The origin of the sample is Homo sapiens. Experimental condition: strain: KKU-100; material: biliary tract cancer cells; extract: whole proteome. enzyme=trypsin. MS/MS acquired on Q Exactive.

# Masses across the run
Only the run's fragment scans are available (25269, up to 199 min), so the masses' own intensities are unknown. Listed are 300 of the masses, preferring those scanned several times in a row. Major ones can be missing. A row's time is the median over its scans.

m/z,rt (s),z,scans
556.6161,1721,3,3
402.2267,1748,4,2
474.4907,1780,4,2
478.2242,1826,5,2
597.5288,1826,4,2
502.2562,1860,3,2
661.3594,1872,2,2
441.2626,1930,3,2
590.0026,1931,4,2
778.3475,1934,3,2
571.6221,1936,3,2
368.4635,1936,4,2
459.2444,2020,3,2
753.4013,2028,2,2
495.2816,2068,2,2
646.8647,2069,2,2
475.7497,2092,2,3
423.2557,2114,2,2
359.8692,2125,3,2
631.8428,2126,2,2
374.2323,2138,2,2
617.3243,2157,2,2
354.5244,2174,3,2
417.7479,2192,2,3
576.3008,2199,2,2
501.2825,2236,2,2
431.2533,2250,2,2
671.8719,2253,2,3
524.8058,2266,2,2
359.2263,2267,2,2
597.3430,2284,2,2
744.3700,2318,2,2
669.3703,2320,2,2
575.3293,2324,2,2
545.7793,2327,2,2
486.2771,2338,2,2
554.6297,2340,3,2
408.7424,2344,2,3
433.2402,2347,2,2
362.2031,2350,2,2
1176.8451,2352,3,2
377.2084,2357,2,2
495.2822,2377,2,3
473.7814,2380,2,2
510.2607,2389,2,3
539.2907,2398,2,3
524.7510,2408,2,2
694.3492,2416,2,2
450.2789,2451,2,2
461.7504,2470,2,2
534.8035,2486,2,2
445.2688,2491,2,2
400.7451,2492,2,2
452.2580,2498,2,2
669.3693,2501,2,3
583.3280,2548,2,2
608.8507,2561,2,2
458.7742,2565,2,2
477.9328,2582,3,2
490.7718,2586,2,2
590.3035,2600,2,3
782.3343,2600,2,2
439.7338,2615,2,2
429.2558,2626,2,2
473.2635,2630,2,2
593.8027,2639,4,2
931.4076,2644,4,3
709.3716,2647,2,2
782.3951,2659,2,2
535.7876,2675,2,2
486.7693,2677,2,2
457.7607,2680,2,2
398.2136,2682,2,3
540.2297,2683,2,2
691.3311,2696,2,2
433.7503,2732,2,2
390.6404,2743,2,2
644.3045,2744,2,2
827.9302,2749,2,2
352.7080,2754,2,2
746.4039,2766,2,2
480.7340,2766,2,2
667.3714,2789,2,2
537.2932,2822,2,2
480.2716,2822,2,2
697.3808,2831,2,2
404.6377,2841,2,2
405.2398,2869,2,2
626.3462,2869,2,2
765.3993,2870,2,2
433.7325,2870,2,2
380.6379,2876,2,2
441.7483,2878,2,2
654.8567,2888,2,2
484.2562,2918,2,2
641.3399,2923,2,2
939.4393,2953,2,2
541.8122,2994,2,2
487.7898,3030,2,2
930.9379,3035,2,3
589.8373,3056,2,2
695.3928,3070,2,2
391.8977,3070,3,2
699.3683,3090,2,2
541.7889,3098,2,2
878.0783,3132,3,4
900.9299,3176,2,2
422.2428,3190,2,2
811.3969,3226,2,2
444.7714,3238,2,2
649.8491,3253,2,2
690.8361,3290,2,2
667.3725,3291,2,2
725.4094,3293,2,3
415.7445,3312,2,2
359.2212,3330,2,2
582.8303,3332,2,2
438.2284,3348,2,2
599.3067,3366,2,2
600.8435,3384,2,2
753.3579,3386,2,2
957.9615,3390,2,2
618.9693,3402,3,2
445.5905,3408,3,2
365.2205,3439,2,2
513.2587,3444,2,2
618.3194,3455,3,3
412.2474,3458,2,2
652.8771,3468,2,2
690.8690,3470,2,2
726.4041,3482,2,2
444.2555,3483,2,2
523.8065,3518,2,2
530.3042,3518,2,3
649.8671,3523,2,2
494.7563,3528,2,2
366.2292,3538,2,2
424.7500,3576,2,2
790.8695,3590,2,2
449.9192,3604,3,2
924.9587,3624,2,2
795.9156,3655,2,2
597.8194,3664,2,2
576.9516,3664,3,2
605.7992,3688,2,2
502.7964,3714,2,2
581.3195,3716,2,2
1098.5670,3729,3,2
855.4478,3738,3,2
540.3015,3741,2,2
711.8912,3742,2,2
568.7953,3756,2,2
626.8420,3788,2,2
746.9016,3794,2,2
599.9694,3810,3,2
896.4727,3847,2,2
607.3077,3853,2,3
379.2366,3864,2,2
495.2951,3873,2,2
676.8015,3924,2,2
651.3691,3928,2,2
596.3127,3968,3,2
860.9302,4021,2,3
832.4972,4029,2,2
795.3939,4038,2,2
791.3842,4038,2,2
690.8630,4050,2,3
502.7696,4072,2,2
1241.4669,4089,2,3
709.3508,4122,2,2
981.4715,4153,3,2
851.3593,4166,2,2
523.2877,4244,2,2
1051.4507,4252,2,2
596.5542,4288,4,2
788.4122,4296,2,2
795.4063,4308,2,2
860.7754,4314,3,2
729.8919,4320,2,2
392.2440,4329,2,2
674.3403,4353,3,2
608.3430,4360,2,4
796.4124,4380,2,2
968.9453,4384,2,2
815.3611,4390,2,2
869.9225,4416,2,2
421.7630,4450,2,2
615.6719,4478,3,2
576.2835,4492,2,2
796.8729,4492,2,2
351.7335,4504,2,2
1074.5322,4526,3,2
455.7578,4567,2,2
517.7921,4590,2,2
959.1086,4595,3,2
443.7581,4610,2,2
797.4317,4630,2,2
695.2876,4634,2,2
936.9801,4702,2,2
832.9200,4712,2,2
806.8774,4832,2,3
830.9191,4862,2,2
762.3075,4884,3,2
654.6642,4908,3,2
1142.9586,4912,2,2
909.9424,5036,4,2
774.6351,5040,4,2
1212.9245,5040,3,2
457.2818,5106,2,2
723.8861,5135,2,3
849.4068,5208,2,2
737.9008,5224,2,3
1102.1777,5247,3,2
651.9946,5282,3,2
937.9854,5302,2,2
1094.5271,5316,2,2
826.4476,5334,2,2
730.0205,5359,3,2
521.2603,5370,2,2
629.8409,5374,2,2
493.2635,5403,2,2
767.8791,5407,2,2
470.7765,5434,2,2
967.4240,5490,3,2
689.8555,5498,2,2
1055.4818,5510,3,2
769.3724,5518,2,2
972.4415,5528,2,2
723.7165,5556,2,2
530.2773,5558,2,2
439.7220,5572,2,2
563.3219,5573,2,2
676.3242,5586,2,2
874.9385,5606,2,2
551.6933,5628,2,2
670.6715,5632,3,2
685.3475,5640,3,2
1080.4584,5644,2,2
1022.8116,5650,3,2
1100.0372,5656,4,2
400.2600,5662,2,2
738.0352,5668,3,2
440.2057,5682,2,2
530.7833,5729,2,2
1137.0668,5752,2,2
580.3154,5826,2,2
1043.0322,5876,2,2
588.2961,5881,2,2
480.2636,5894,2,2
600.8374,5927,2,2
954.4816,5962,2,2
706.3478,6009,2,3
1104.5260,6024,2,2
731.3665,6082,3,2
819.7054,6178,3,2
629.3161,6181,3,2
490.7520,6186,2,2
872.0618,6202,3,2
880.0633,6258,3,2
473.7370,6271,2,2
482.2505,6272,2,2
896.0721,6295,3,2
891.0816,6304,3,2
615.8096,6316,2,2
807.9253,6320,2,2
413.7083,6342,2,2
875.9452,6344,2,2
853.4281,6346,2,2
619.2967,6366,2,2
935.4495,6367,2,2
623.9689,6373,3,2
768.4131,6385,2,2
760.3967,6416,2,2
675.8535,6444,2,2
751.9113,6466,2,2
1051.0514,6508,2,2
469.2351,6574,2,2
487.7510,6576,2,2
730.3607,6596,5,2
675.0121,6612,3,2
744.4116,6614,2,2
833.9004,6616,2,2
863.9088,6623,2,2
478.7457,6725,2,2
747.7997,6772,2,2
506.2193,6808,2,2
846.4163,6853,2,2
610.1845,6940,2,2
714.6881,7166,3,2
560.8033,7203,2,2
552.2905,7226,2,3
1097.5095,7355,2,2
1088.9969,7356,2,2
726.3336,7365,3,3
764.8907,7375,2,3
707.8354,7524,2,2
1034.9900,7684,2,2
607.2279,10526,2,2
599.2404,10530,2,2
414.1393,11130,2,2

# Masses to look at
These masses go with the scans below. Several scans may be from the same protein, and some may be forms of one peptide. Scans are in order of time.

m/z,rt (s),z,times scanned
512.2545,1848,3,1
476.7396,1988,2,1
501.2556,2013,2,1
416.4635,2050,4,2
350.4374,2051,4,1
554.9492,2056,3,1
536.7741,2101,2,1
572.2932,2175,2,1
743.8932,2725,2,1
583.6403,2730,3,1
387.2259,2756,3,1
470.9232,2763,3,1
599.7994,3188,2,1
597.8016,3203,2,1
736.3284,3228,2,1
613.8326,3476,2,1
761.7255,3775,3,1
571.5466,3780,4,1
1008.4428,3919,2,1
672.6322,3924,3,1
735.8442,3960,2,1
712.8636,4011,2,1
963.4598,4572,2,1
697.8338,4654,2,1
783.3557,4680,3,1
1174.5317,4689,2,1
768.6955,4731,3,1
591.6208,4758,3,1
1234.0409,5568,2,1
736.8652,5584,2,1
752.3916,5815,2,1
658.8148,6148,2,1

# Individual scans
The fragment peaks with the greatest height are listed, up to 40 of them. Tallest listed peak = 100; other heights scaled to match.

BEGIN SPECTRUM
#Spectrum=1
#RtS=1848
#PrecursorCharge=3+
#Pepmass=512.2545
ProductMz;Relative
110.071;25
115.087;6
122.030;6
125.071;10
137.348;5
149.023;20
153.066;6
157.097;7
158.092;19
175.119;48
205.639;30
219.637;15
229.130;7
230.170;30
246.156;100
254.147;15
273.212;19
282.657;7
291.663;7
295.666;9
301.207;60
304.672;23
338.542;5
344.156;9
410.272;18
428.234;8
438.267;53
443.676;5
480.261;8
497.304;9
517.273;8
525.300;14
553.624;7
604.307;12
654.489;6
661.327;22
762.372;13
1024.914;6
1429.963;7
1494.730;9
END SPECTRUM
Proposed peptides:
1. [+229.1629]-AHSTM[+15.9949]TGSGVDAR [almost certain]
From: Autophagy-related protein 9A (ATG9A, Q7Z3C6)
Matched peaks:
- 175.119: y1+
- 246.156: y2+
- 517.273: y5+
- 604.307: y6+
- 661.327: y7+
- 762.372: y8+
- 301.207: b1+
- 438.267: b2+
- 219.637: b2++
- 525.300: b3+
- 158.092: y1-NH3+
- 229.130: y2-NH3+
- 344.156: y3-NH3+
- 254.147: b3-H2O++
- 304.672: b4-H2O++
- 273.212: a1+
- 410.272: a2+
- 497.304: a3+
- 157.097: internal GV
- 110.071: immonium H
- 230.170: whole tag

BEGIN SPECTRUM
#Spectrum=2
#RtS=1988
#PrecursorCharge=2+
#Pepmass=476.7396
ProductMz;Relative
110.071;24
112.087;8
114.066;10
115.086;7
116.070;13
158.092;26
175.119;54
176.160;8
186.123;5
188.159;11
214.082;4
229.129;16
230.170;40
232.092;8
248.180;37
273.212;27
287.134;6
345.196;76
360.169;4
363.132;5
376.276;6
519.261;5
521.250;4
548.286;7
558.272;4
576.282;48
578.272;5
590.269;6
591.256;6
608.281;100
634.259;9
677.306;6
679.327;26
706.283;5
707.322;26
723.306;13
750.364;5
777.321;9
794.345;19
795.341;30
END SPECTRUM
Proposed peptides:
1. [+229.1629]-N[+0.9840]SSGMAR [almost certain]
From: Protein DEK (DEK, P35659)
Matched peaks:
- 175.119: y1+
- 521.250: y5+
- 608.281: y6+
- 345.196: b1+
- 519.261: b3+
- 576.282: b4+
- 707.322: b5+
- 158.092: y1-NH3+
- 229.129: y2-NH3+
- 360.169: y3-NH3+
- 590.269: y6-H2O+
- 591.256: y6-NH3+
- 558.272: b4-H2O+
- 548.286: a4+
- 679.327: a5+
- 214.082: internal SSG-H2O
- 232.092: internal SSG
- 363.132: internal SSGM
- 112.087: immonium R-NH3
- 230.170: whole tag

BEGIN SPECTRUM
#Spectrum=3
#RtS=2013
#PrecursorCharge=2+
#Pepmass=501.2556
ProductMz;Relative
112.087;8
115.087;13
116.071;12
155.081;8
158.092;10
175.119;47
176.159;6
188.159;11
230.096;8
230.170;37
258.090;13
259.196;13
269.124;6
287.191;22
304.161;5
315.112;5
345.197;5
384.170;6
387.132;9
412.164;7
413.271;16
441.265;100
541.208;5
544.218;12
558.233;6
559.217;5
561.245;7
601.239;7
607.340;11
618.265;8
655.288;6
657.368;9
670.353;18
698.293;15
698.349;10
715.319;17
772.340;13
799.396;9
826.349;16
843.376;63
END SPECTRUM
Proposed peptides:
1. [+229.1629]-GPGPC[+57.0215]ER [almost certain]
From: Sequestosome-1 (SQSTM1, Q13501)
Matched peaks:
- 175.119: y1+
- 304.161: y2+
- 561.245: y4+
- 618.265: y5+
- 715.319: y6+
- 287.191: b1+
- 441.265: b3+
- 698.349: b5+
- 158.092: y1-NH3+
- 544.218: y4-NH3+
- 601.239: y5-NH3+
- 698.293: y6-NH3+
- 259.196: a1+
- 413.271: a3+
- 670.353: a5+
- 155.081: internal PG
- 230.096: internal PC[+57.0215]-CO
- 258.090: internal PC[+57.0215]
- 315.112: internal GPC[+57.0215]
- 387.132: internal PC[+57.0215]E
- 412.164: internal PGPC[+57.0215]
- 541.208: internal PGPC[+57.0215]E
- 112.087: immonium R-NH3
- 230.170: whole tag

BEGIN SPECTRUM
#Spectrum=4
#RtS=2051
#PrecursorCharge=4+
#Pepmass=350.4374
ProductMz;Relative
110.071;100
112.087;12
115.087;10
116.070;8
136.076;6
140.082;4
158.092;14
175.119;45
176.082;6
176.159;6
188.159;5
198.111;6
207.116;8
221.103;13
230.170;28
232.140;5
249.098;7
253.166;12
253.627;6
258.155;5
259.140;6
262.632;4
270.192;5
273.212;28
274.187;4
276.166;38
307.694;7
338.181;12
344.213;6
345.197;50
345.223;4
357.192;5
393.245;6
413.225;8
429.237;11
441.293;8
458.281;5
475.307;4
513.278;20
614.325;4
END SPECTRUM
Proposed peptides:
1. [+229.1629]-DLRQDEHTR [almost certain]
From: Rho-related GTP-binding protein RhoC (RHOC, P08134)
Matched peaks:
- 175.119: y1+
- 276.166: y2+
- 413.225: y3+
- 207.116: y3++
- 345.197: b1+
- 458.281: b2+
- 307.694: b3++
- 429.237: b5++
- 158.092: y1-NH3+
- 258.155: y2-H2O+
- 259.140: y2-NH3+
- 198.111: y3-H2O++
- 262.632: y4-H2O++
- 270.192: internal LR
- 513.278: internal LRQD
- 110.071: immonium H
- 112.087: immonium R-NH3
- 230.170: whole tag

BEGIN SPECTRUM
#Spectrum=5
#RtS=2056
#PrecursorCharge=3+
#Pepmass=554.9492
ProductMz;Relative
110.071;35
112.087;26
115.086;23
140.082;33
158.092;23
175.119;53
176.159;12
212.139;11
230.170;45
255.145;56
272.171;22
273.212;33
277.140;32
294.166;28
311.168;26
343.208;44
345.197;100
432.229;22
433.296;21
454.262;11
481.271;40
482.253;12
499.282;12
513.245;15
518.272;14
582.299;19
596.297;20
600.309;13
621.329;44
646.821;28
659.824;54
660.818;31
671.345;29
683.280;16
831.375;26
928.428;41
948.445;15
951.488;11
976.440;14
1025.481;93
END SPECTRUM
Proposed peptides:
1. [+229.1629]-DHRPPC[+57.0215]AQEAPR [almost certain]
From: Sequestosome-1 (SQSTM1, Q13501)
Matched peaks:
- 175.119: y1+
- 272.171: y2+
- 343.208: y3+
- 600.309: y5+
- 671.345: y6+
- 831.375: y7+
- 928.428: y8+
- 1025.481: y9+
- 513.245: y9++
- 659.824: y11++
- 345.197: b1+
- 482.253: b2+
- 596.297: b8++
- 660.818: b9++
- 158.092: y1-NH3+
- 255.145: y2-NH3+
- 582.299: y5-H2O+
- 621.329: b3-NH3+
- 311.168: b3-NH3++
- 454.262: a2+
- 294.166: internal HR
- 683.280: internal PPC[+57.0215]AQE
- 110.071: immonium H
- 112.087: immonium R-NH3
- 230.170: whole tag

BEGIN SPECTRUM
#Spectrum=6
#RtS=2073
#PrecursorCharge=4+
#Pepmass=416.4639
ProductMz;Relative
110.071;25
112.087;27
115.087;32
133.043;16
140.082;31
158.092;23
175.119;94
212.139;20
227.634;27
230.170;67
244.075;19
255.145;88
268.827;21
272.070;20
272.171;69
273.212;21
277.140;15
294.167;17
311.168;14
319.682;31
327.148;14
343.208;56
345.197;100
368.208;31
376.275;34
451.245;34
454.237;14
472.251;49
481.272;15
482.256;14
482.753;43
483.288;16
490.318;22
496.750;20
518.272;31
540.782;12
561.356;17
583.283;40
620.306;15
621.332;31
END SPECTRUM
The same neutral mass as scan 5, in a different charge state and at about the same time. The peaks in common include that scan's b1+, b2+, y1+, y2+ and y3+.
Proposed peptides:
1. [+229.1629]-DHRPPC[+57.0215]AQEAPR [almost certain]
From: Sequestosome-1 (SQSTM1, Q13501)
Matched peaks:
- 175.119: y1+
- 272.171: y2+
- 343.208: y3+
- 472.251: y4+
- 345.197: b1+
- 482.256: b2+
- 319.682: b3++
- 368.208: b4++
- 496.750: b6++
- 158.092: y1-NH3+
- 255.145: y2-NH3+
- 454.237: y4-H2O+
- 583.283: y5-NH3+
- 621.332: b3-NH3+
- 311.168: b3-NH3++
- 294.167: internal HR
- 110.071: immonium H
- 112.087: immonium R-NH3
- 133.043: immonium C(cam)
- 230.170: whole tag

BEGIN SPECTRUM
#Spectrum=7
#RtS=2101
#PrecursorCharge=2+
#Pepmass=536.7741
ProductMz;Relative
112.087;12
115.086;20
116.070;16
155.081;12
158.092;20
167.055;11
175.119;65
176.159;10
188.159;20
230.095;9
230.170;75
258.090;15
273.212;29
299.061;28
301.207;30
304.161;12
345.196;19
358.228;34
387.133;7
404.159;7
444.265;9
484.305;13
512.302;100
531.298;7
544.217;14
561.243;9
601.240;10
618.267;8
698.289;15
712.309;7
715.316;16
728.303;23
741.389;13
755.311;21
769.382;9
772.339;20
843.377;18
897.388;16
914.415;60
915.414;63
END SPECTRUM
Compared with scan 3, this peptide measures about 71.04 Da heavier. The peaks in common include that scan's y1+, y2+, y4+, y5+ and y6+. Shifted by that mass: scan 3's b1+ to 358.228 (b2+ here), b3+ to 512.302 (b4+ here), b5+ to 769.382 (b6+ here).
Proposed peptides:
1. [+229.1629]-AGPGPC[+57.0215]ER [almost certain]
From: Sequestosome-1 (SQSTM1, Q13501)
Matched peaks:
- 175.119: y1+
- 304.161: y2+
- 561.243: y4+
- 618.267: y5+
- 715.316: y6+
- 772.339: y7+
- 301.207: b1+
- 358.228: b2+
- 512.302: b4+
- 769.382: b6+
- 158.092: y1-NH3+
- 544.217: y4-NH3+
- 601.240: y5-NH3+
- 698.289: y6-NH3+
- 755.311: y7-NH3+
- 273.212: a1+
- 484.305: a4+
- 741.389: a6+
- 155.081: internal GP
- 230.095: internal PC[+57.0215]-CO
- 258.090: internal PC[+57.0215]
- 387.133: internal PC[+57.0215]E
- 112.087: immonium R-NH3
- 230.170: whole tag

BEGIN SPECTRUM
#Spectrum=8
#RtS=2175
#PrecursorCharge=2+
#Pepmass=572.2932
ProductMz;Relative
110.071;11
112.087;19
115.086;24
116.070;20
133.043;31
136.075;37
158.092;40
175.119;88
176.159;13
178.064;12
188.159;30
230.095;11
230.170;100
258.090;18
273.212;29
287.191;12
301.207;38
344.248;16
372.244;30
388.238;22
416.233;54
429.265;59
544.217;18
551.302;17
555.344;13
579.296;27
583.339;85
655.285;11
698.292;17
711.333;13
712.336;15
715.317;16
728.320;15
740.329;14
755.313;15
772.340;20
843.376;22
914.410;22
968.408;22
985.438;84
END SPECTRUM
Relative to scan 7, the neutral mass is about 71.04 Da heavier. Recurring here: that scan's b1+, y1+, y6+ and y7+. Moved by the same mass: scan 7's b2+ to 429.265 (b3+ here), b4+ to 583.339 (b5+ here).
Proposed peptides:
1. [+229.1629]-AAGPGPC[+57.0215]ER [almost certain]
From: Sequestosome-1 (SQSTM1, Q13501)
Matched peaks:
- 175.119: y1+
- 715.317: y6+
- 772.340: y7+
- 843.376: y8+
- 301.207: b1+
- 372.244: b2+
- 429.265: b3+
- 583.339: b5+
- 158.092: y1-NH3+
- 544.217: y4-NH3+
- 698.292: y6-NH3+
- 755.313: y7-NH3+
- 273.212: a1+
- 344.248: a2+
- 555.344: a5+
- 230.095: internal PC[+57.0215]-CO
- 258.090: internal PC[+57.0215]
- 112.087: immonium R-NH3
- 133.043: immonium C(cam)
- 230.170: whole tag

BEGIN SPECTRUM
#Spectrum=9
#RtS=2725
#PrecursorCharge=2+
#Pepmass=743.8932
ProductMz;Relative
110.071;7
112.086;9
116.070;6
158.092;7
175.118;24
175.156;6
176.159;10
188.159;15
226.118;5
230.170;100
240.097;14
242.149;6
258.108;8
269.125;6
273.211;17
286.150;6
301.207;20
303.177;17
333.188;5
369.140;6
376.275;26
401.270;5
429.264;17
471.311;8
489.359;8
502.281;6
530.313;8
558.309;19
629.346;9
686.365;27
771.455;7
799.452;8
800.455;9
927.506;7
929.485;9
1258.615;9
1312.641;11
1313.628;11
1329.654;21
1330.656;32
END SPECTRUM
Proposed peptides:
1. [+229.1629]-AQEAGLQQEQR [almost certain]
From: Zinc finger CCCH-type with G patch domain-containing protein (ZGPAT, Q8N5A5)
Matched peaks:
- 175.118: y1+
- 303.177: y2+
- 929.485: y8+
- 301.207: b1+
- 429.264: b2+
- 558.309: b3+
- 629.346: b4+
- 686.365: b5+
- 799.452: b6+
- 927.506: b7+
- 158.092: y1-NH3+
- 286.150: y2-NH3+
- 273.211: a1+
- 401.270: a2+
- 530.313: a3+
- 771.455: a6+
- 240.097: internal EAG-H2O
- 242.149: internal AGL
- 258.108: internal EAG
- 112.086: immonium R-NH3
- 230.170: whole tag

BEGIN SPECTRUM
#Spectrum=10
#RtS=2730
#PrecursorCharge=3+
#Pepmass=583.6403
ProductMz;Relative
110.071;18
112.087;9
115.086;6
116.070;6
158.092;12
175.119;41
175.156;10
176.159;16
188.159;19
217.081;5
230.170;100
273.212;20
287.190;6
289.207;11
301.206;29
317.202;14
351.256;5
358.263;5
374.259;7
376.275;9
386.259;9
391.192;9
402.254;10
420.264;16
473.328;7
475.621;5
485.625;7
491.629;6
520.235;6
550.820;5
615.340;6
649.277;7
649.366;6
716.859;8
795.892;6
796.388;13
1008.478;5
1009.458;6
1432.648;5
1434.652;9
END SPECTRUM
Proposed peptides:
1. [+229.1629]-SPEK[+229.1629]AEEESER [almost certain]
From: Asparagine synthetase [glutamine-hydrolyzing] (ASNS, P08243)
Matched peaks:
- 175.119: y1+
- 391.192: y3+
- 520.235: y4+
- 649.277: y5+
- 716.859: y10++
- 317.202: b1+
- 550.820: b6++
- 615.340: b7++
- 158.092: y1-NH3+
- 289.207: a1+
- 386.259: a2+
- 112.087: immonium R-NH3
- 230.170: whole tag

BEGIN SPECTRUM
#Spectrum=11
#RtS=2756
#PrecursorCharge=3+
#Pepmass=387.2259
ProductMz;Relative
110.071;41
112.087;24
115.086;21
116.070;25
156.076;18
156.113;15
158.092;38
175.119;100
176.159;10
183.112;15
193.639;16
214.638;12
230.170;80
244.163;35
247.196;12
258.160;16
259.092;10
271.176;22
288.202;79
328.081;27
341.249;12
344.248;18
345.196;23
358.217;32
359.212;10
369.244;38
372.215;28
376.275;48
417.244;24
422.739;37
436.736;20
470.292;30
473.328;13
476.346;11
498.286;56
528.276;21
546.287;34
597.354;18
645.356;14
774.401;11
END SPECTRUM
Proposed peptides:
1. [+229.1629]-REVEELR [more likely than not]
2. [+229.1629]-REVEEIR [less likely]
Mass alone cannot separate the I and L versions.
From: Regulator of microtubule dynamics protein 3 (RMDN3, Q96TC7) (or a close relative)
Matched peaks, taking the likeliest candidate:
- 175.119: y1+
- 288.202: y2+
- 417.244: y3+
- 546.287: y4+
- 645.356: y5+
- 774.401: y6+
- 193.639: b1++
- 258.160: b2++
- 372.215: b4++
- 436.736: b5++
- 158.092: y1-NH3+
- 271.176: y2-NH3+
- 528.276: y4-H2O+
- 498.286: b2-NH3+
- 597.354: b3-NH3+
- 259.092: internal EE
- 112.087: immonium R-NH3
- 230.170: whole tag

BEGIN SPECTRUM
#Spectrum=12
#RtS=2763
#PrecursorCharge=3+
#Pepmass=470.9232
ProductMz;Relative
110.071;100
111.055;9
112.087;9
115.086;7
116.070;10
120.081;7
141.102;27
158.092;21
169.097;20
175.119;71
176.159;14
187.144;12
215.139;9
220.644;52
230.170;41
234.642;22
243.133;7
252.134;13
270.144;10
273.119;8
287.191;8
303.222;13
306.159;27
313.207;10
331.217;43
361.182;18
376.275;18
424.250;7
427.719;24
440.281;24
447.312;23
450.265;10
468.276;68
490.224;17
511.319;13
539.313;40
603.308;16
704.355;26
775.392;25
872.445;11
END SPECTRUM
Proposed peptides:
1. [+229.1629]-THAPATLEADR [almost certain]
From: Activator of 90 kDa heat shock protein ATPase homolog 1 (AHSA1, O95433)
Matched peaks:
- 175.119: y1+
- 361.182: y3+
- 490.224: y4+
- 603.308: y5+
- 704.355: y6+
- 775.392: y7+
- 872.445: y8+
- 331.217: b1+
- 468.276: b2+
- 234.642: b2++
- 539.313: b3+
- 158.092: y1-NH3+
- 273.119: y2-NH3+
- 427.719: y8-H2O++
- 450.265: b2-H2O+
- 303.222: a1+
- 440.281: a2+
- 511.319: a3+
- 141.102: internal AP-CO
- 169.097: internal AP
- 187.144: internal TL-CO
- 215.139: internal TL
- 243.133: internal LE
- 252.134: internal PAT-H2O
- 270.144: internal PAT
- 110.071: immonium H
- 112.087: immonium R-NH3
- 230.170: whole tag

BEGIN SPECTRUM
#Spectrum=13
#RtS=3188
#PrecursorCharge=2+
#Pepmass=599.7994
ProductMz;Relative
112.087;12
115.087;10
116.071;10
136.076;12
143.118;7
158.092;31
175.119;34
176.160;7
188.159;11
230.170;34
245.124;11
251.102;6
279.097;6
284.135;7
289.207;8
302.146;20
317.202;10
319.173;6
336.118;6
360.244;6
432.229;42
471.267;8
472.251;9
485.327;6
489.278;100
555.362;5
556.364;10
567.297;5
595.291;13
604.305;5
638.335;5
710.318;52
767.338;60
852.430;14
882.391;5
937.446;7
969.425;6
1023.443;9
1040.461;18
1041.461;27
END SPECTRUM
Proposed peptides:
1. [+229.1629]-SDYDGIGSR [almost certain]
From: ATP-dependent RNA helicase DDX3X (DDX3X, O00571)
Matched peaks:
- 175.119: y1+
- 319.173: y3+
- 489.278: y5+
- 604.305: y6+
- 882.391: y8+
- 317.202: b1+
- 432.229: b2+
- 595.291: b3+
- 710.318: b4+
- 767.338: b5+
- 937.446: b7+
- 158.092: y1-NH3+
- 245.124: y2-NH3+
- 302.146: y3-NH3+
- 471.267: y5-H2O+
- 472.251: y5-NH3+
- 289.207: a1+
- 567.297: a3+
- 251.102: internal DY-CO
- 279.097: internal DY
- 336.118: internal YDG
- 112.087: immonium R-NH3
- 136.076: immonium Y
- 230.170: whole tag

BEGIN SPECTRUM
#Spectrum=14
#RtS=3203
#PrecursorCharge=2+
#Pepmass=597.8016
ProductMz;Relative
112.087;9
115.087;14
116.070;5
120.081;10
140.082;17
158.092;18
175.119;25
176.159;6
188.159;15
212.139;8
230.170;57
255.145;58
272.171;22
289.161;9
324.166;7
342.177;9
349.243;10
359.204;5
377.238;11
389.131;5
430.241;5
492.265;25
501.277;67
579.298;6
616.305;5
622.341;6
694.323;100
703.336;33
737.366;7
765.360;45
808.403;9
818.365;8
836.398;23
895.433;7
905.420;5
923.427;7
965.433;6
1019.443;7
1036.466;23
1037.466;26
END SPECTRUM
Proposed peptides:
1. [+229.1629]-FDSDAASPR [almost certain]
From: HLA class I histocompatibility antigen, B alpha chain (HLA-B, P01889) (or a close relative)
Matched peaks:
- 175.119: y1+
- 272.171: y2+
- 359.204: y3+
- 430.241: y4+
- 501.277: y5+
- 616.305: y6+
- 703.336: y7+
- 818.365: y8+
- 377.238: b1+
- 492.265: b2+
- 579.298: b3+
- 694.323: b4+
- 765.360: b5+
- 836.398: b6+
- 923.427: b7+
- 158.092: y1-NH3+
- 255.145: y2-NH3+
- 342.177: y3-NH3+
- 905.420: b7-H2O+
- 349.243: a1+
- 737.366: a5+
- 808.403: a6+
- 895.433: a7+
- 389.131: internal DSDA
- 112.087: immonium R-NH3
- 120.081: immonium F
- 230.170: whole tag

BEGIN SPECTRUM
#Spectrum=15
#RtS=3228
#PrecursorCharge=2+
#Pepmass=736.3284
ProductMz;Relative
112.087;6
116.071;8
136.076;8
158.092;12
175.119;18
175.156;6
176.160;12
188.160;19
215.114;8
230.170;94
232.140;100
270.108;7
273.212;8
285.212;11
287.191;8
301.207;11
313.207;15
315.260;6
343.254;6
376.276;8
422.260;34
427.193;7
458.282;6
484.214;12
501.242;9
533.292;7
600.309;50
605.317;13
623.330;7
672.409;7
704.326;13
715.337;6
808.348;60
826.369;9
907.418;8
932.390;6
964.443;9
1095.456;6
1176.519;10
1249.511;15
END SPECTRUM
Proposed peptides:
1. [+229.1629]-M[+15.9949]YGC[+57.0215]DVGPDGR [almost certain]
From: HLA class I histocompatibility antigen, B alpha chain (HLA-B, P01889)
Matched peaks:
- 175.119: y1+
- 232.140: y2+
- 501.242: y5+
- 600.309: y6+
- 715.337: y7+
- 932.390: y9+
- 1095.456: y10+
- 158.092: y1-NH3+
- 215.114: y2-NH3+
- 427.193: y4-NH3+
- 484.214: y5-NH3+
- 533.292: b3-CH4SO+
- 808.348: b5-CH4SO+
- 907.418: b6-CH4SO+
- 964.443: b7-CH4SO+
- 1176.519: b9-CH4SO+
- 704.326: p-CH4SO++
- 270.108: internal GPD
- 112.087: immonium R-NH3
- 136.076: immonium Y
- 230.170: whole tag

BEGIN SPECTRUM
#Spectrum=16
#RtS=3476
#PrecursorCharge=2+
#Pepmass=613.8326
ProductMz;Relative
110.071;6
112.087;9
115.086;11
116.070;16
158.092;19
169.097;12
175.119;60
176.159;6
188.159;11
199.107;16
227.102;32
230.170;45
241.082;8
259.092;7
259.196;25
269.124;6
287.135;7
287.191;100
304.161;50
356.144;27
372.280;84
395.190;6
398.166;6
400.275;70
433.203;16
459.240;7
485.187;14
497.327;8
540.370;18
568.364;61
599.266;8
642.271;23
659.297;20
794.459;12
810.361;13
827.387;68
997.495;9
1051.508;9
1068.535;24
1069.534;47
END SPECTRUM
Proposed peptides:
1. [+229.1629]-GIPAPEEER [almost certain]
From: Activator of 90 kDa heat shock protein ATPase homolog 1 (AHSA1, O95433)
Matched peaks:
- 175.119: y1+
- 304.161: y2+
- 433.203: y3+
- 659.297: y5+
- 827.387: y7+
- 287.191: b1+
- 400.275: b2+
- 497.327: b3+
- 568.364: b4+
- 794.459: b6+
- 158.092: y1-NH3+
- 287.135: y2-NH3+
- 642.271: y5-NH3+
- 810.361: y7-NH3+
- 259.196: a1+
- 372.280: a2+
- 540.370: a4+
- 169.097: internal PA
- 199.107: internal PE-CO
- 227.102: internal PE
- 241.082: internal EE-H2O
- 259.092: internal EE
- 356.144: internal PEE
- 395.190: internal PAPE
- 485.187: internal PEEE
- 112.087: immonium R-NH3
- 230.170: whole tag

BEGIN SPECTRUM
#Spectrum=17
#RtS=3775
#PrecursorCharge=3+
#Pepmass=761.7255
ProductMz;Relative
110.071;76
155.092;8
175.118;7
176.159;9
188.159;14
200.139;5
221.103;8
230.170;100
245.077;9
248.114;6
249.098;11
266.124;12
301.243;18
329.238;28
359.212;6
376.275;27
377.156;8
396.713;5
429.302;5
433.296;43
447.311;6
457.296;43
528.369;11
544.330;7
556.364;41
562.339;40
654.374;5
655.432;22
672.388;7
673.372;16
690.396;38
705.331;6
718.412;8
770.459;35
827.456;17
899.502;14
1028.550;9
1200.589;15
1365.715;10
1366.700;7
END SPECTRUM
Proposed peptides:
1. [+229.1629]-VQVVDEEGDQQHQEGK[+229.1629] [almost certain]
From: Transcription factor Sp3 (SP3, Q02447)
Matched peaks:
- 376.275: y1+
- 433.296: y2+
- 562.339: y3+
- 690.396: y4+
- 827.456: y5+
- 329.238: b1+
- 457.296: b2+
- 556.364: b3+
- 655.432: b4+
- 770.459: b5+
- 899.502: b6+
- 1028.550: b7+
- 1200.589: b9+
- 544.330: y3-H2O+
- 672.388: y4-H2O+
- 673.372: y4-NH3+
- 301.243: a1+
- 429.302: a2+
- 528.369: a3+
- 245.077: internal DE
- 266.124: internal QH
- 110.071: immonium H
- 230.170: whole tag

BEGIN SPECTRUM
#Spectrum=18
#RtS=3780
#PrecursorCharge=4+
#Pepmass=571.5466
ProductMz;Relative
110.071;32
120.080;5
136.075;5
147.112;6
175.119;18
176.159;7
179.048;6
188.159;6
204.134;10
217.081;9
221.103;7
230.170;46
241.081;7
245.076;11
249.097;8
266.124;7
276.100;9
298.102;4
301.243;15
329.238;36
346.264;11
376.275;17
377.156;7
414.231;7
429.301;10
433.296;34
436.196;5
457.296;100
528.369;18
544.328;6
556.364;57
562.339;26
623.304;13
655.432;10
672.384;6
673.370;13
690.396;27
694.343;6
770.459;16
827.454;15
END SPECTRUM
Same neutral mass as scan 17, in a different charge state and at about the same time. The peaks in common include scan 17's b3+, b4+, b5+, y1+, y2+, y3+, y4+ and y5+.
Proposed peptides:
1. [+229.1629]-VQVVDEEGDQQHQEGK[+229.1629] [almost certain]
From: Transcription factor Sp3 (SP3, Q02447)
Matched peaks:
- 376.275: y1+
- 433.296: y2+
- 562.339: y3+
- 690.396: y4+
- 827.454: y5+
- 414.231: y5++
- 329.238: b1+
- 457.296: b2+
- 556.364: b3+
- 655.432: b4+
- 770.459: b5+
- 544.328: y3-H2O+
- 672.384: y4-H2O+
- 673.370: y4-NH3+
- 301.243: a1+
- 429.301: a2+
- 528.369: a3+
- 217.081: internal DE-CO
- 245.076: internal DE
- 266.124: internal QH
- 110.071: immonium H
- 230.170: whole tag

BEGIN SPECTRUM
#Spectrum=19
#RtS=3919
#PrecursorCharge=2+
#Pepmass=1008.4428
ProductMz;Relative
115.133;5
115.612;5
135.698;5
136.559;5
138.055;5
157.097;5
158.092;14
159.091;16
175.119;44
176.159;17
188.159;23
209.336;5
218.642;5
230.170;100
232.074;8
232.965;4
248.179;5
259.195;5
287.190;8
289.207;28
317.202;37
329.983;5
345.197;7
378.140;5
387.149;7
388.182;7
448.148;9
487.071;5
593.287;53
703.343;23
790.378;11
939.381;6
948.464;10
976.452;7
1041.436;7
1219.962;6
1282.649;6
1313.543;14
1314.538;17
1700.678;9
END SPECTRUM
Proposed peptides:
1. [+229.1629]-SPSSDSWTC[+57.0215]ADTSTER [highly likely]
From: ADP-ribosylation factor GTPase-activating protein 1 (ARFGAP1, Q8N6T3)
Matched peaks:
- 175.119: y1+
- 593.287: y5+
- 939.381: y8+
- 1313.543: y11+
- 317.202: b1+
- 703.343: b5+
- 790.378: b6+
- 976.452: b7+
- 158.092: y1-NH3+
- 388.182: y3-NH3+
- 289.207: a1+
- 948.464: a7+
- 232.074: internal C[+57.0215]A
- 387.149: internal PSSD
- 448.148: internal TC[+57.0215]AD
- 159.091: immonium W
- 230.170: whole tag
- 1314.538: y11+ iso1

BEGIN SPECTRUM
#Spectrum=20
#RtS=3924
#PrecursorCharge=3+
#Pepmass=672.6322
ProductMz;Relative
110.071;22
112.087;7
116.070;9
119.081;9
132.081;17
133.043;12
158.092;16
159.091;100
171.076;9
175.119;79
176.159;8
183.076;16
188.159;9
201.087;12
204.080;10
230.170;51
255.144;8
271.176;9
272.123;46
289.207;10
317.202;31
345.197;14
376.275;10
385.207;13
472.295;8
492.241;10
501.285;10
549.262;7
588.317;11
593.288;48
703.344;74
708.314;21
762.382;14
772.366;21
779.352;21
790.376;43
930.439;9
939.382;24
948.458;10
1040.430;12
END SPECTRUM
The same neutral mass as scan 19, at another charge and at about the same time. The peaks in common include that scan's b1+, b5+, b6+, y1+, y5+ and y8+.
Proposed peptides:
1. [+229.1629]-SPSSDSWTC[+57.0215]ADTSTER [almost certain]
From: ADP-ribosylation factor GTPase-activating protein 1 (ARFGAP1, Q8N6T3)
Matched peaks:
- 175.119: y1+
- 492.241: y4+
- 593.288: y5+
- 708.314: y6+
- 779.352: y7+
- 939.382: y8+
- 1040.430: y9+
- 317.202: b1+
- 501.285: b3+
- 588.317: b4+
- 703.344: b5+
- 790.376: b6+
- 158.092: y1-NH3+
- 772.366: b6-H2O+
- 289.207: a1+
- 762.382: a6+
- 272.123: internal PSS
- 112.087: immonium R-NH3
- 133.043: immonium C(cam)
- 159.091: immonium W
- 230.170: whole tag

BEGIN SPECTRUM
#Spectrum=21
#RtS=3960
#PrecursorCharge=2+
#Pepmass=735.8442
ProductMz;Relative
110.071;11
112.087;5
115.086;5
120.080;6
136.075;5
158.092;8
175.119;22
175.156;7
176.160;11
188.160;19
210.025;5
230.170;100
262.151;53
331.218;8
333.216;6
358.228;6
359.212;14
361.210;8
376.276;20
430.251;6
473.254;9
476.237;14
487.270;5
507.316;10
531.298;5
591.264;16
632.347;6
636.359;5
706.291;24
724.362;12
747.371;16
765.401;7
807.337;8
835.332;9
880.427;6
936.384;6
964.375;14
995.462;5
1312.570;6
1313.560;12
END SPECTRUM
Proposed peptides:
1. [+229.1629]-MDDDEEMK[+229.1629] [almost certain]
From: Ubiquitin carboxyl-terminal hydrolase 9X (USP9X, Q93008) (or a close relative)
Matched peaks:
- 376.276: y1+
- 507.316: y2+
- 636.359: y3+
- 765.401: y4+
- 880.427: y5+
- 995.462: y6+
- 361.210: b1+
- 476.237: b2+
- 591.264: b3+
- 706.291: b4+
- 835.332: b5+
- 964.375: b6+
- 333.216: a1+
- 807.337: a5+
- 936.384: a6+
- 230.170: whole tag

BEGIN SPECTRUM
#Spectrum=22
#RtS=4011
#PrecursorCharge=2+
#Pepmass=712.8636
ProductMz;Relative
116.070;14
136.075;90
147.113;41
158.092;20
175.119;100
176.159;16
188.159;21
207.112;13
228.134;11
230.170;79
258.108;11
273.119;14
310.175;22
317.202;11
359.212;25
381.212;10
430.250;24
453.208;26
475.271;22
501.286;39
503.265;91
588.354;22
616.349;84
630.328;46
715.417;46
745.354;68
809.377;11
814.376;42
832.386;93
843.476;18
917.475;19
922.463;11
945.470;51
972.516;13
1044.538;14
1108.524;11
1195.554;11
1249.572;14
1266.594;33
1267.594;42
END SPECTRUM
Proposed peptides:
1. [+229.1629]-SGEIVQEYDR [almost certain]
From: Pre-mRNA-processing factor 17 (CDC40, O60508)
Matched peaks:
- 175.119: y1+
- 453.208: y3+
- 809.377: y6+
- 922.463: y7+
- 1108.524: y9+
- 317.202: b1+
- 503.265: b3+
- 616.349: b4+
- 715.417: b5+
- 843.476: b6+
- 972.516: b7+
- 158.092: y1-NH3+
- 273.119: y2-NH3+
- 475.271: a3+
- 588.354: a4+
- 228.134: internal VQ
- 258.108: internal QE
- 136.075: immonium Y
- 230.170: whole tag

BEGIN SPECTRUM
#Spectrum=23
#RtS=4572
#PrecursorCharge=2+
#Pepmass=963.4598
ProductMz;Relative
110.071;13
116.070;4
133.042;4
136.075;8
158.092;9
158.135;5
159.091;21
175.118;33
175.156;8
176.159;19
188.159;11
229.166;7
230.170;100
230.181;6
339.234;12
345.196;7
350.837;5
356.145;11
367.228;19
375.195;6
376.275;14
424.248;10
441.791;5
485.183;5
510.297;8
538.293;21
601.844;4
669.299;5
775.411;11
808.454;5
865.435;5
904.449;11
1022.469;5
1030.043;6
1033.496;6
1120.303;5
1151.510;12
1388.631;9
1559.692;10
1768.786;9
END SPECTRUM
Proposed peptides:
1. [+229.1629]-HGNPEEEEWLTAER [almost certain]
From: Ubiquitin carboxyl-terminal hydrolase 9X (USP9X, Q93008)
Matched peaks:
- 175.118: y1+
- 375.195: y3+
- 775.411: y6+
- 904.449: y7+
- 1033.496: y8+
- 1388.631: y11+
- 1559.692: y13+
- 367.228: b1+
- 424.248: b2+
- 538.293: b3+
- 1022.469: b7+
- 1151.510: b8+
- 669.299: b9++
- 158.092: y1-NH3+
- 339.234: a1+
- 510.297: a3+
- 356.145: internal PEE
- 485.183: internal PEEE
- 110.071: immonium H
- 159.091: immonium W
- 230.170: whole tag

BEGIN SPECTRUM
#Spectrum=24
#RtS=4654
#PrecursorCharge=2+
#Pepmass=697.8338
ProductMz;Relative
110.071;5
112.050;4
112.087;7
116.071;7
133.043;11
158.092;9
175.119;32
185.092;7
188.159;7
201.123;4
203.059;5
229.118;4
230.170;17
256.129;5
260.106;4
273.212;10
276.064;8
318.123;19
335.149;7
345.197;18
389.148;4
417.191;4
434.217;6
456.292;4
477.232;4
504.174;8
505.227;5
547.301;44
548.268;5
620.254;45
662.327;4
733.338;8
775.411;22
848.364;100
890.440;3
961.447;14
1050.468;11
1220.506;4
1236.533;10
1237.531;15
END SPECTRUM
Proposed peptides:
1. [+229.1629]-DC[+57.0215]DLDIVC[+57.0215]R [almost certain]
From: Aldehyde dehydrogenase family 3 member A2 (ALDH3A2, P51648)
Matched peaks:
- 175.119: y1+
- 335.149: y2+
- 434.217: y3+
- 547.301: y4+
- 662.327: y5+
- 775.411: y6+
- 890.440: y7+
- 1050.468: y8+
- 345.197: b1+
- 505.227: b2+
- 620.254: b3+
- 733.338: b4+
- 848.364: b5+
- 961.447: b6+
- 158.092: y1-NH3+
- 318.123: y2-NH3+
- 417.191: y3-NH3+
- 477.232: a2+
- 201.123: internal DL-CO
- 229.118: internal DL
- 260.106: internal VC[+57.0215]
- 276.064: internal C[+57.0215]D
- 389.148: internal C[+57.0215]DL
- 504.174: internal C[+57.0215]DLD
- 112.087: immonium R-NH3
- 133.043: immonium C(cam)
- 230.170: whole tag

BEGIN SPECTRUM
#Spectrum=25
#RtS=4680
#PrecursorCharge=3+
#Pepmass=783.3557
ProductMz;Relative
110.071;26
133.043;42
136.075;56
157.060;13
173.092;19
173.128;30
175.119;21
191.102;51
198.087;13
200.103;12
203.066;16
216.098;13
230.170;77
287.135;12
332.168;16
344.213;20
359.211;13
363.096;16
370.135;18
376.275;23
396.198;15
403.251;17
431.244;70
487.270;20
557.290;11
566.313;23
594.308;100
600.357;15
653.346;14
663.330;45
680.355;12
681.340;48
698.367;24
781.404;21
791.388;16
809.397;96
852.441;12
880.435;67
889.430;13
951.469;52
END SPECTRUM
Proposed peptides:
1. [+229.1629]-GGSYSQAAC[+57.0215]SDSAQGSDVSLTA [highly likely]
From: HLA class I histocompatibility antigen, B alpha chain (HLA-B, P01889)
Matched peaks:
- 191.102: y2+
- 344.213: b2+
- 431.244: b3+
- 594.308: b4+
- 681.340: b5+
- 809.397: b6+
- 880.435: b7+
- 951.469: b8+
- 173.092: y2-H2O+
- 663.330: b5-H2O+
- 791.388: b6-H2O+
- 403.251: a3+
- 566.313: a4+
- 653.346: a5+
- 781.404: a6+
- 852.441: a7+
- 198.087: internal SQ-H2O
- 200.103: internal QA
- 203.066: internal SD
- 216.098: internal SQ
- 287.135: internal SQA
- 363.096: internal C[+57.0215]SD
- 133.043: immonium C(cam)
- 136.075: immonium Y
- 230.170: whole tag

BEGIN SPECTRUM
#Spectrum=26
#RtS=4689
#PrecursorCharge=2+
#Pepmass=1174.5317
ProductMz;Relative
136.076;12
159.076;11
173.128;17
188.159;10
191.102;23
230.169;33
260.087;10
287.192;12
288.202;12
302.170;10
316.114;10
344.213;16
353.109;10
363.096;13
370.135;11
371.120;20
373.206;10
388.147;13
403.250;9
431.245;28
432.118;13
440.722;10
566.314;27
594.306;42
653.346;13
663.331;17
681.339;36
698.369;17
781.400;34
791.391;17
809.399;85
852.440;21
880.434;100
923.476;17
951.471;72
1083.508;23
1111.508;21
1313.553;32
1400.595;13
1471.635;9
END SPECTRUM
Same neutral mass as scan 25, at another charge and at about the same time. Recurring here: that scan's b2+, b3+, b4+, b5+, b6+, b7+, b8+ and y2+.
Proposed peptides:
1. [+229.1629]-GGSYSQAAC[+57.0215]SDSAQGSDVSLTA [almost certain]
From: HLA class I histocompatibility antigen, B alpha chain (HLA-B, P01889)
Matched peaks:
- 191.102: y2+
- 287.192: b1+
- 344.213: b2+
- 431.245: b3+
- 594.306: b4+
- 681.339: b5+
- 809.399: b6+
- 880.434: b7+
- 951.471: b8+
- 1111.508: b9+
- 1313.553: b11+
- 1400.595: b12+
- 1471.635: b13+
- 373.206: y4-H2O+
- 663.331: b5-H2O+
- 791.391: b6-H2O+
- 403.250: a3+
- 566.314: a4+
- 653.346: a5+
- 781.400: a6+
- 852.440: a7+
- 923.476: a8+
- 1083.508: a9+
- 159.076: internal SA
- 260.087: internal GSD
- 302.170: internal SLT
- 363.096: internal C[+57.0215]SD
- 388.147: internal QGSD
- 136.076: immonium Y
- 230.169: whole tag

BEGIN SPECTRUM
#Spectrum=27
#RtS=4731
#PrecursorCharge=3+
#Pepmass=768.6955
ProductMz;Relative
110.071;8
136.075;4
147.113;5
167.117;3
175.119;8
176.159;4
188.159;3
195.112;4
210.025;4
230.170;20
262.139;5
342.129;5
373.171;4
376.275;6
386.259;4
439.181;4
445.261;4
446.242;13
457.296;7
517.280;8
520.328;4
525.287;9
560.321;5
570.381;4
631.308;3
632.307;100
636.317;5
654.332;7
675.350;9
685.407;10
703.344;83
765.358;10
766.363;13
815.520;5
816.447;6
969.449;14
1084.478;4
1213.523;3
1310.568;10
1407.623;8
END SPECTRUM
Proposed peptides:
1. [+229.1629]-TDADAPPPPEDWEEHVNR [almost certain]
From: KAT8 regulatory NSL complex subunit 3 (KANSL3, Q9P2N6)
Matched peaks:
- 175.119: y1+
- 525.287: y4+
- 654.332: y5+
- 969.449: y7+
- 1084.478: y8+
- 1213.523: y9+
- 1310.568: y10+
- 1407.623: y11+
- 446.242: b2+
- 517.280: b3+
- 632.307: b4+
- 703.344: b5+
- 636.317: y5-H2O+
- 765.358: y6-H2O+
- 675.350: a5+
- 167.117: internal PP-CO
- 195.112: internal PP
- 342.129: internal PED
- 439.181: internal PPED
- 110.071: immonium H
- 230.170: whole tag

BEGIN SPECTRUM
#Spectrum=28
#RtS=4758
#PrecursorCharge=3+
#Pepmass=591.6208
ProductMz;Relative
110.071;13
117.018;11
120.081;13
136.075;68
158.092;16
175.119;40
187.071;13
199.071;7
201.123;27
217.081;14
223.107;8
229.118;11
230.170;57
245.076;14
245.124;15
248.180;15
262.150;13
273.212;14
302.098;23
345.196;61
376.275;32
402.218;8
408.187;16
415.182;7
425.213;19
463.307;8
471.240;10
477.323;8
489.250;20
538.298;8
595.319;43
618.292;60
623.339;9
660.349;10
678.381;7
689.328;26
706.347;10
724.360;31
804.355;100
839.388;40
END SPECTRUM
Proposed peptides: no peptide assigned

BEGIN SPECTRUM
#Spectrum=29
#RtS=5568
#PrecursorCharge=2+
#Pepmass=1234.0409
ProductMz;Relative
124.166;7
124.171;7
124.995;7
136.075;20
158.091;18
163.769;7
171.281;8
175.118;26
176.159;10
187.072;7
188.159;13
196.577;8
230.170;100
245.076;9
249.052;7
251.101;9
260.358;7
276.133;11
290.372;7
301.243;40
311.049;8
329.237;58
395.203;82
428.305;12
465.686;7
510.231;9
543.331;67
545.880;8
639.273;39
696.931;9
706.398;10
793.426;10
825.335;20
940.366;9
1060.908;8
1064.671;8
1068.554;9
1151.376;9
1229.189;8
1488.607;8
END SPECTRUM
Proposed peptides:
1. [+229.1629]-VVDYSQFQESDDADEDYGR [almost certain]
From: Nuclear ubiquitous casein and cyclin-dependent kinase substrate 1 (NUCKS1, Q9H1E3)
Matched peaks:
- 175.118: y1+
- 395.203: y3+
- 510.231: y4+
- 639.273: y5+
- 825.335: y7+
- 940.366: y8+
- 329.237: b1+
- 428.305: b2+
- 543.331: b3+
- 706.398: b4+
- 793.426: b5+
- 1068.554: b7+
- 158.091: y1-NH3+
- 1060.908: y18-H2O++
- 301.243: a1+
- 187.072: internal DA
- 245.076: internal DE
- 251.101: internal YS
- 276.133: internal QF
- 136.075: immonium Y
- 230.170: whole tag

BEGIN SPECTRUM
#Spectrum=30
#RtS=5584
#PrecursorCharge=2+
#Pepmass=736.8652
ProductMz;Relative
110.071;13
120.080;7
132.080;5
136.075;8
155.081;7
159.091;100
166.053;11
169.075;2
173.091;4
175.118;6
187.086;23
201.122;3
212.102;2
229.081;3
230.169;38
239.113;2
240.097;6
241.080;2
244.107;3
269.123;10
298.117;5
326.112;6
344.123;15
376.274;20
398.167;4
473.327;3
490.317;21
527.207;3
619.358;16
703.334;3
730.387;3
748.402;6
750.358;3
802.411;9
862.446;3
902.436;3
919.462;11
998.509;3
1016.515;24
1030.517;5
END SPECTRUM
Proposed peptides: no confident match

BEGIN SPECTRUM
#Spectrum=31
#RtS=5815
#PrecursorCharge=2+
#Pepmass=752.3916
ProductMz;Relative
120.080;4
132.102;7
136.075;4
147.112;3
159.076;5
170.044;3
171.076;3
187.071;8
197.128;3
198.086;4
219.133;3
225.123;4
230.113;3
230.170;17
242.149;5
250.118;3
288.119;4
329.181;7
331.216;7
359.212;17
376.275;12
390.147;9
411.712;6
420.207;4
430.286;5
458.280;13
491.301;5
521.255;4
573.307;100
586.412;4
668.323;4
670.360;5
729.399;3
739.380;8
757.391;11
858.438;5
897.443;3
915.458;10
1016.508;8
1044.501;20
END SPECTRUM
Proposed peptides:
1. [+229.1629]-EVDPSTGELQSL [almost certain]
From: Sequestosome-1 (SQSTM1, Q13501)
Matched peaks:
- 132.102: y1+
- 219.133: y2+
- 359.212: b1+
- 458.280: b2+
- 573.307: b3+
- 670.360: b4+
- 757.391: b5+
- 858.438: b6+
- 915.458: b7+
- 1044.501: b8+
- 329.181: y3-H2O+
- 739.380: b5-H2O+
- 897.443: b7-H2O+
- 331.216: a1+
- 430.286: a2+
- 729.399: a5+
- 1016.508: a8+
- 159.076: internal TG
- 187.071: internal GE
- 242.149: internal LQ
- 288.119: internal TGE
- 230.170: whole tag

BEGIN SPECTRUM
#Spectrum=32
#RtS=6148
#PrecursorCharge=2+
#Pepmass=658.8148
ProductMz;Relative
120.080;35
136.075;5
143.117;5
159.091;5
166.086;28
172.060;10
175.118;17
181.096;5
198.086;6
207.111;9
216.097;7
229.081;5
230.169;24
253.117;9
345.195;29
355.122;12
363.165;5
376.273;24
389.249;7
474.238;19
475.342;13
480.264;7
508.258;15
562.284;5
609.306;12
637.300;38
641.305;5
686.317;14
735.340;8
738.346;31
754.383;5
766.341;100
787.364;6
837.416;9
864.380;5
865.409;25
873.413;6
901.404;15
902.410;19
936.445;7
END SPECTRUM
Proposed peptides:
1. [+229.1629]-DYEEVAQSF [almost certain]
From: Tubulin alpha chain-like 3 (TUBAL3, A6NHL2)
Matched peaks:
- 166.086: y1+
- 253.117: y2+
- 345.195: b1+
- 508.258: b2+
- 637.300: b3+
- 766.341: b4+
- 865.409: b5+
- 936.445: b6+
- 363.165: y3-H2O+
- 480.264: a2+
- 609.306: a3+
- 738.346: a4+
- 837.416: a5+
- 198.086: internal QS-H2O
- 216.097: internal QS
- 120.080: immonium F
- 136.075: immonium Y
- 230.169: whole tag

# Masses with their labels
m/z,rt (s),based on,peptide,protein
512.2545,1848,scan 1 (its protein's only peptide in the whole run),[+229.1629]-AHSTM[+15.9949]TGSGVDAR,ATG9A (rests on one peptide)
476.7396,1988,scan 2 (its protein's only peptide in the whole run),[+229.1629]-N[+0.9840]SSGMAR,DEK (rests on one peptide)
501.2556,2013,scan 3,[+229.1629]-GPGPC[+57.0215]ER,SQSTM1
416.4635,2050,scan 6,[+229.1629]-DHRPPC[+57.0215]AQEAPR,SQSTM1
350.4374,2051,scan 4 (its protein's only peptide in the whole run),[+229.1629]-DLRQDEHTR,RHOC (rests on one peptide)
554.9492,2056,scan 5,[+229.1629]-DHRPPC[+57.0215]AQEAPR,SQSTM1
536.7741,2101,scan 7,[+229.1629]-AGPGPC[+57.0215]ER,SQSTM1
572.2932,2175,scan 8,[+229.1629]-AAGPGPC[+57.0215]ER,SQSTM1
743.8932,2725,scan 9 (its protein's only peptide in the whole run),[+229.1629]-AQEAGLQQEQR,ZGPAT (rests on one peptide)
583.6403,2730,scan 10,[+229.1629]-SPEK[+229.1629]AEEESER,ASNS
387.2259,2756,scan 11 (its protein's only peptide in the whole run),[+229.1629]-REVEELR (I or L uncertain),RMDN3 (or a close relative) (rests on one peptide)
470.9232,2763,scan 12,[+229.1629]-THAPATLEADR,AHSA1
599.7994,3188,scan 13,[+229.1629]-SDYDGIGSR,DDX3X
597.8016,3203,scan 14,[+229.1629]-FDSDAASPR,HLA-B (or a close relative)
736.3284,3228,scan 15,[+229.1629]-M[+15.9949]YGC[+57.0215]DVGPDGR,HLA-B
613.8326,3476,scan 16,[+229.1629]-GIPAPEEER,AHSA1
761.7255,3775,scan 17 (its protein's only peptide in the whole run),[+229.1629]-VQVVDEEGDQQHQEGK[+229.1629],SP3 (rests on one peptide)
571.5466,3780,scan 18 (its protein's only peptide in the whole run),[+229.1629]-VQVVDEEGDQQHQEGK[+229.1629],SP3 (rests on one peptide)
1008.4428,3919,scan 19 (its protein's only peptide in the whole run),[+229.1629]-SPSSDSWTC[+57.0215]ADTSTER,ARFGAP1 (rests on one peptide)
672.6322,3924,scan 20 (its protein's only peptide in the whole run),[+229.1629]-SPSSDSWTC[+57.0215]ADTSTER,ARFGAP1 (rests on one peptide)
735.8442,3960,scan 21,[+229.1629]-MDDDEEMK[+229.1629],USP9X (or a close relative)
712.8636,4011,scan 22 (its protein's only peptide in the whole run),[+229.1629]-SGEIVQEYDR,CDC40 (rests on one peptide)
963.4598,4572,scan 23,[+229.1629]-HGNPEEEEWLTAER,USP9X
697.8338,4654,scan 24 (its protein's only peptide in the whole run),[+229.1629]-DC[+57.0215]DLDIVC[+57.0215]R,ALDH3A2 (rests on one peptide)
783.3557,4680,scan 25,[+229.1629]-GGSYSQAAC[+57.0215]SDSAQGSDVSLTA,HLA-B
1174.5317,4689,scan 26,[+229.1629]-GGSYSQAAC[+57.0215]SDSAQGSDVSLTA,HLA-B
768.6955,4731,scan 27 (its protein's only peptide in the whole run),[+229.1629]-TDADAPPPPEDWEEHVNR,KANSL3 (rests on one peptide)
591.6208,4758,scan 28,not assigned,-
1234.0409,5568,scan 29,[+229.1629]-VVDYSQFQESDDADEDYGR,NUCKS1
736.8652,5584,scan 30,not assigned,-
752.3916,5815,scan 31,[+229.1629]-EVDPSTGELQSL,SQSTM1
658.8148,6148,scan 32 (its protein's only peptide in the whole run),[+229.1629]-DYEEVAQSF,TUBAL3 (rests on one peptide)

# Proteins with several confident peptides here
- Scans 3, 5, 6, 7, 8 and 31: 5 peptides of Sequestosome-1 (SQSTM1, Q13501). These scans cover residues 38-46, 108-119 and 345-356 of its 440 residues.
- Scans 12 and 16: 2 peptides of Activator of 90 kDa heat shock protein ATPase homolog 1 (AHSA1, O95433). These scans cover residues 236-246 and 306-314 of its 338 residues.
- Scans 14, 15, 25 and 26: 3 peptides of HLA class I histocompatibility antigen, B alpha chain (HLA-B, P01889). These scans cover residues 60-68, 122-132 and 341-362 of its 362 residues. 1 of the peptides could also come from a close relative.
- Scans 21 and 23: 2 peptides of Ubiquitin carboxyl-terminal hydrolase 9X (USP9X, Q93008). These scans cover residues 372-385 and 1910-1917 of its 2554 residues. 1 of the peptides could also come from a close relative.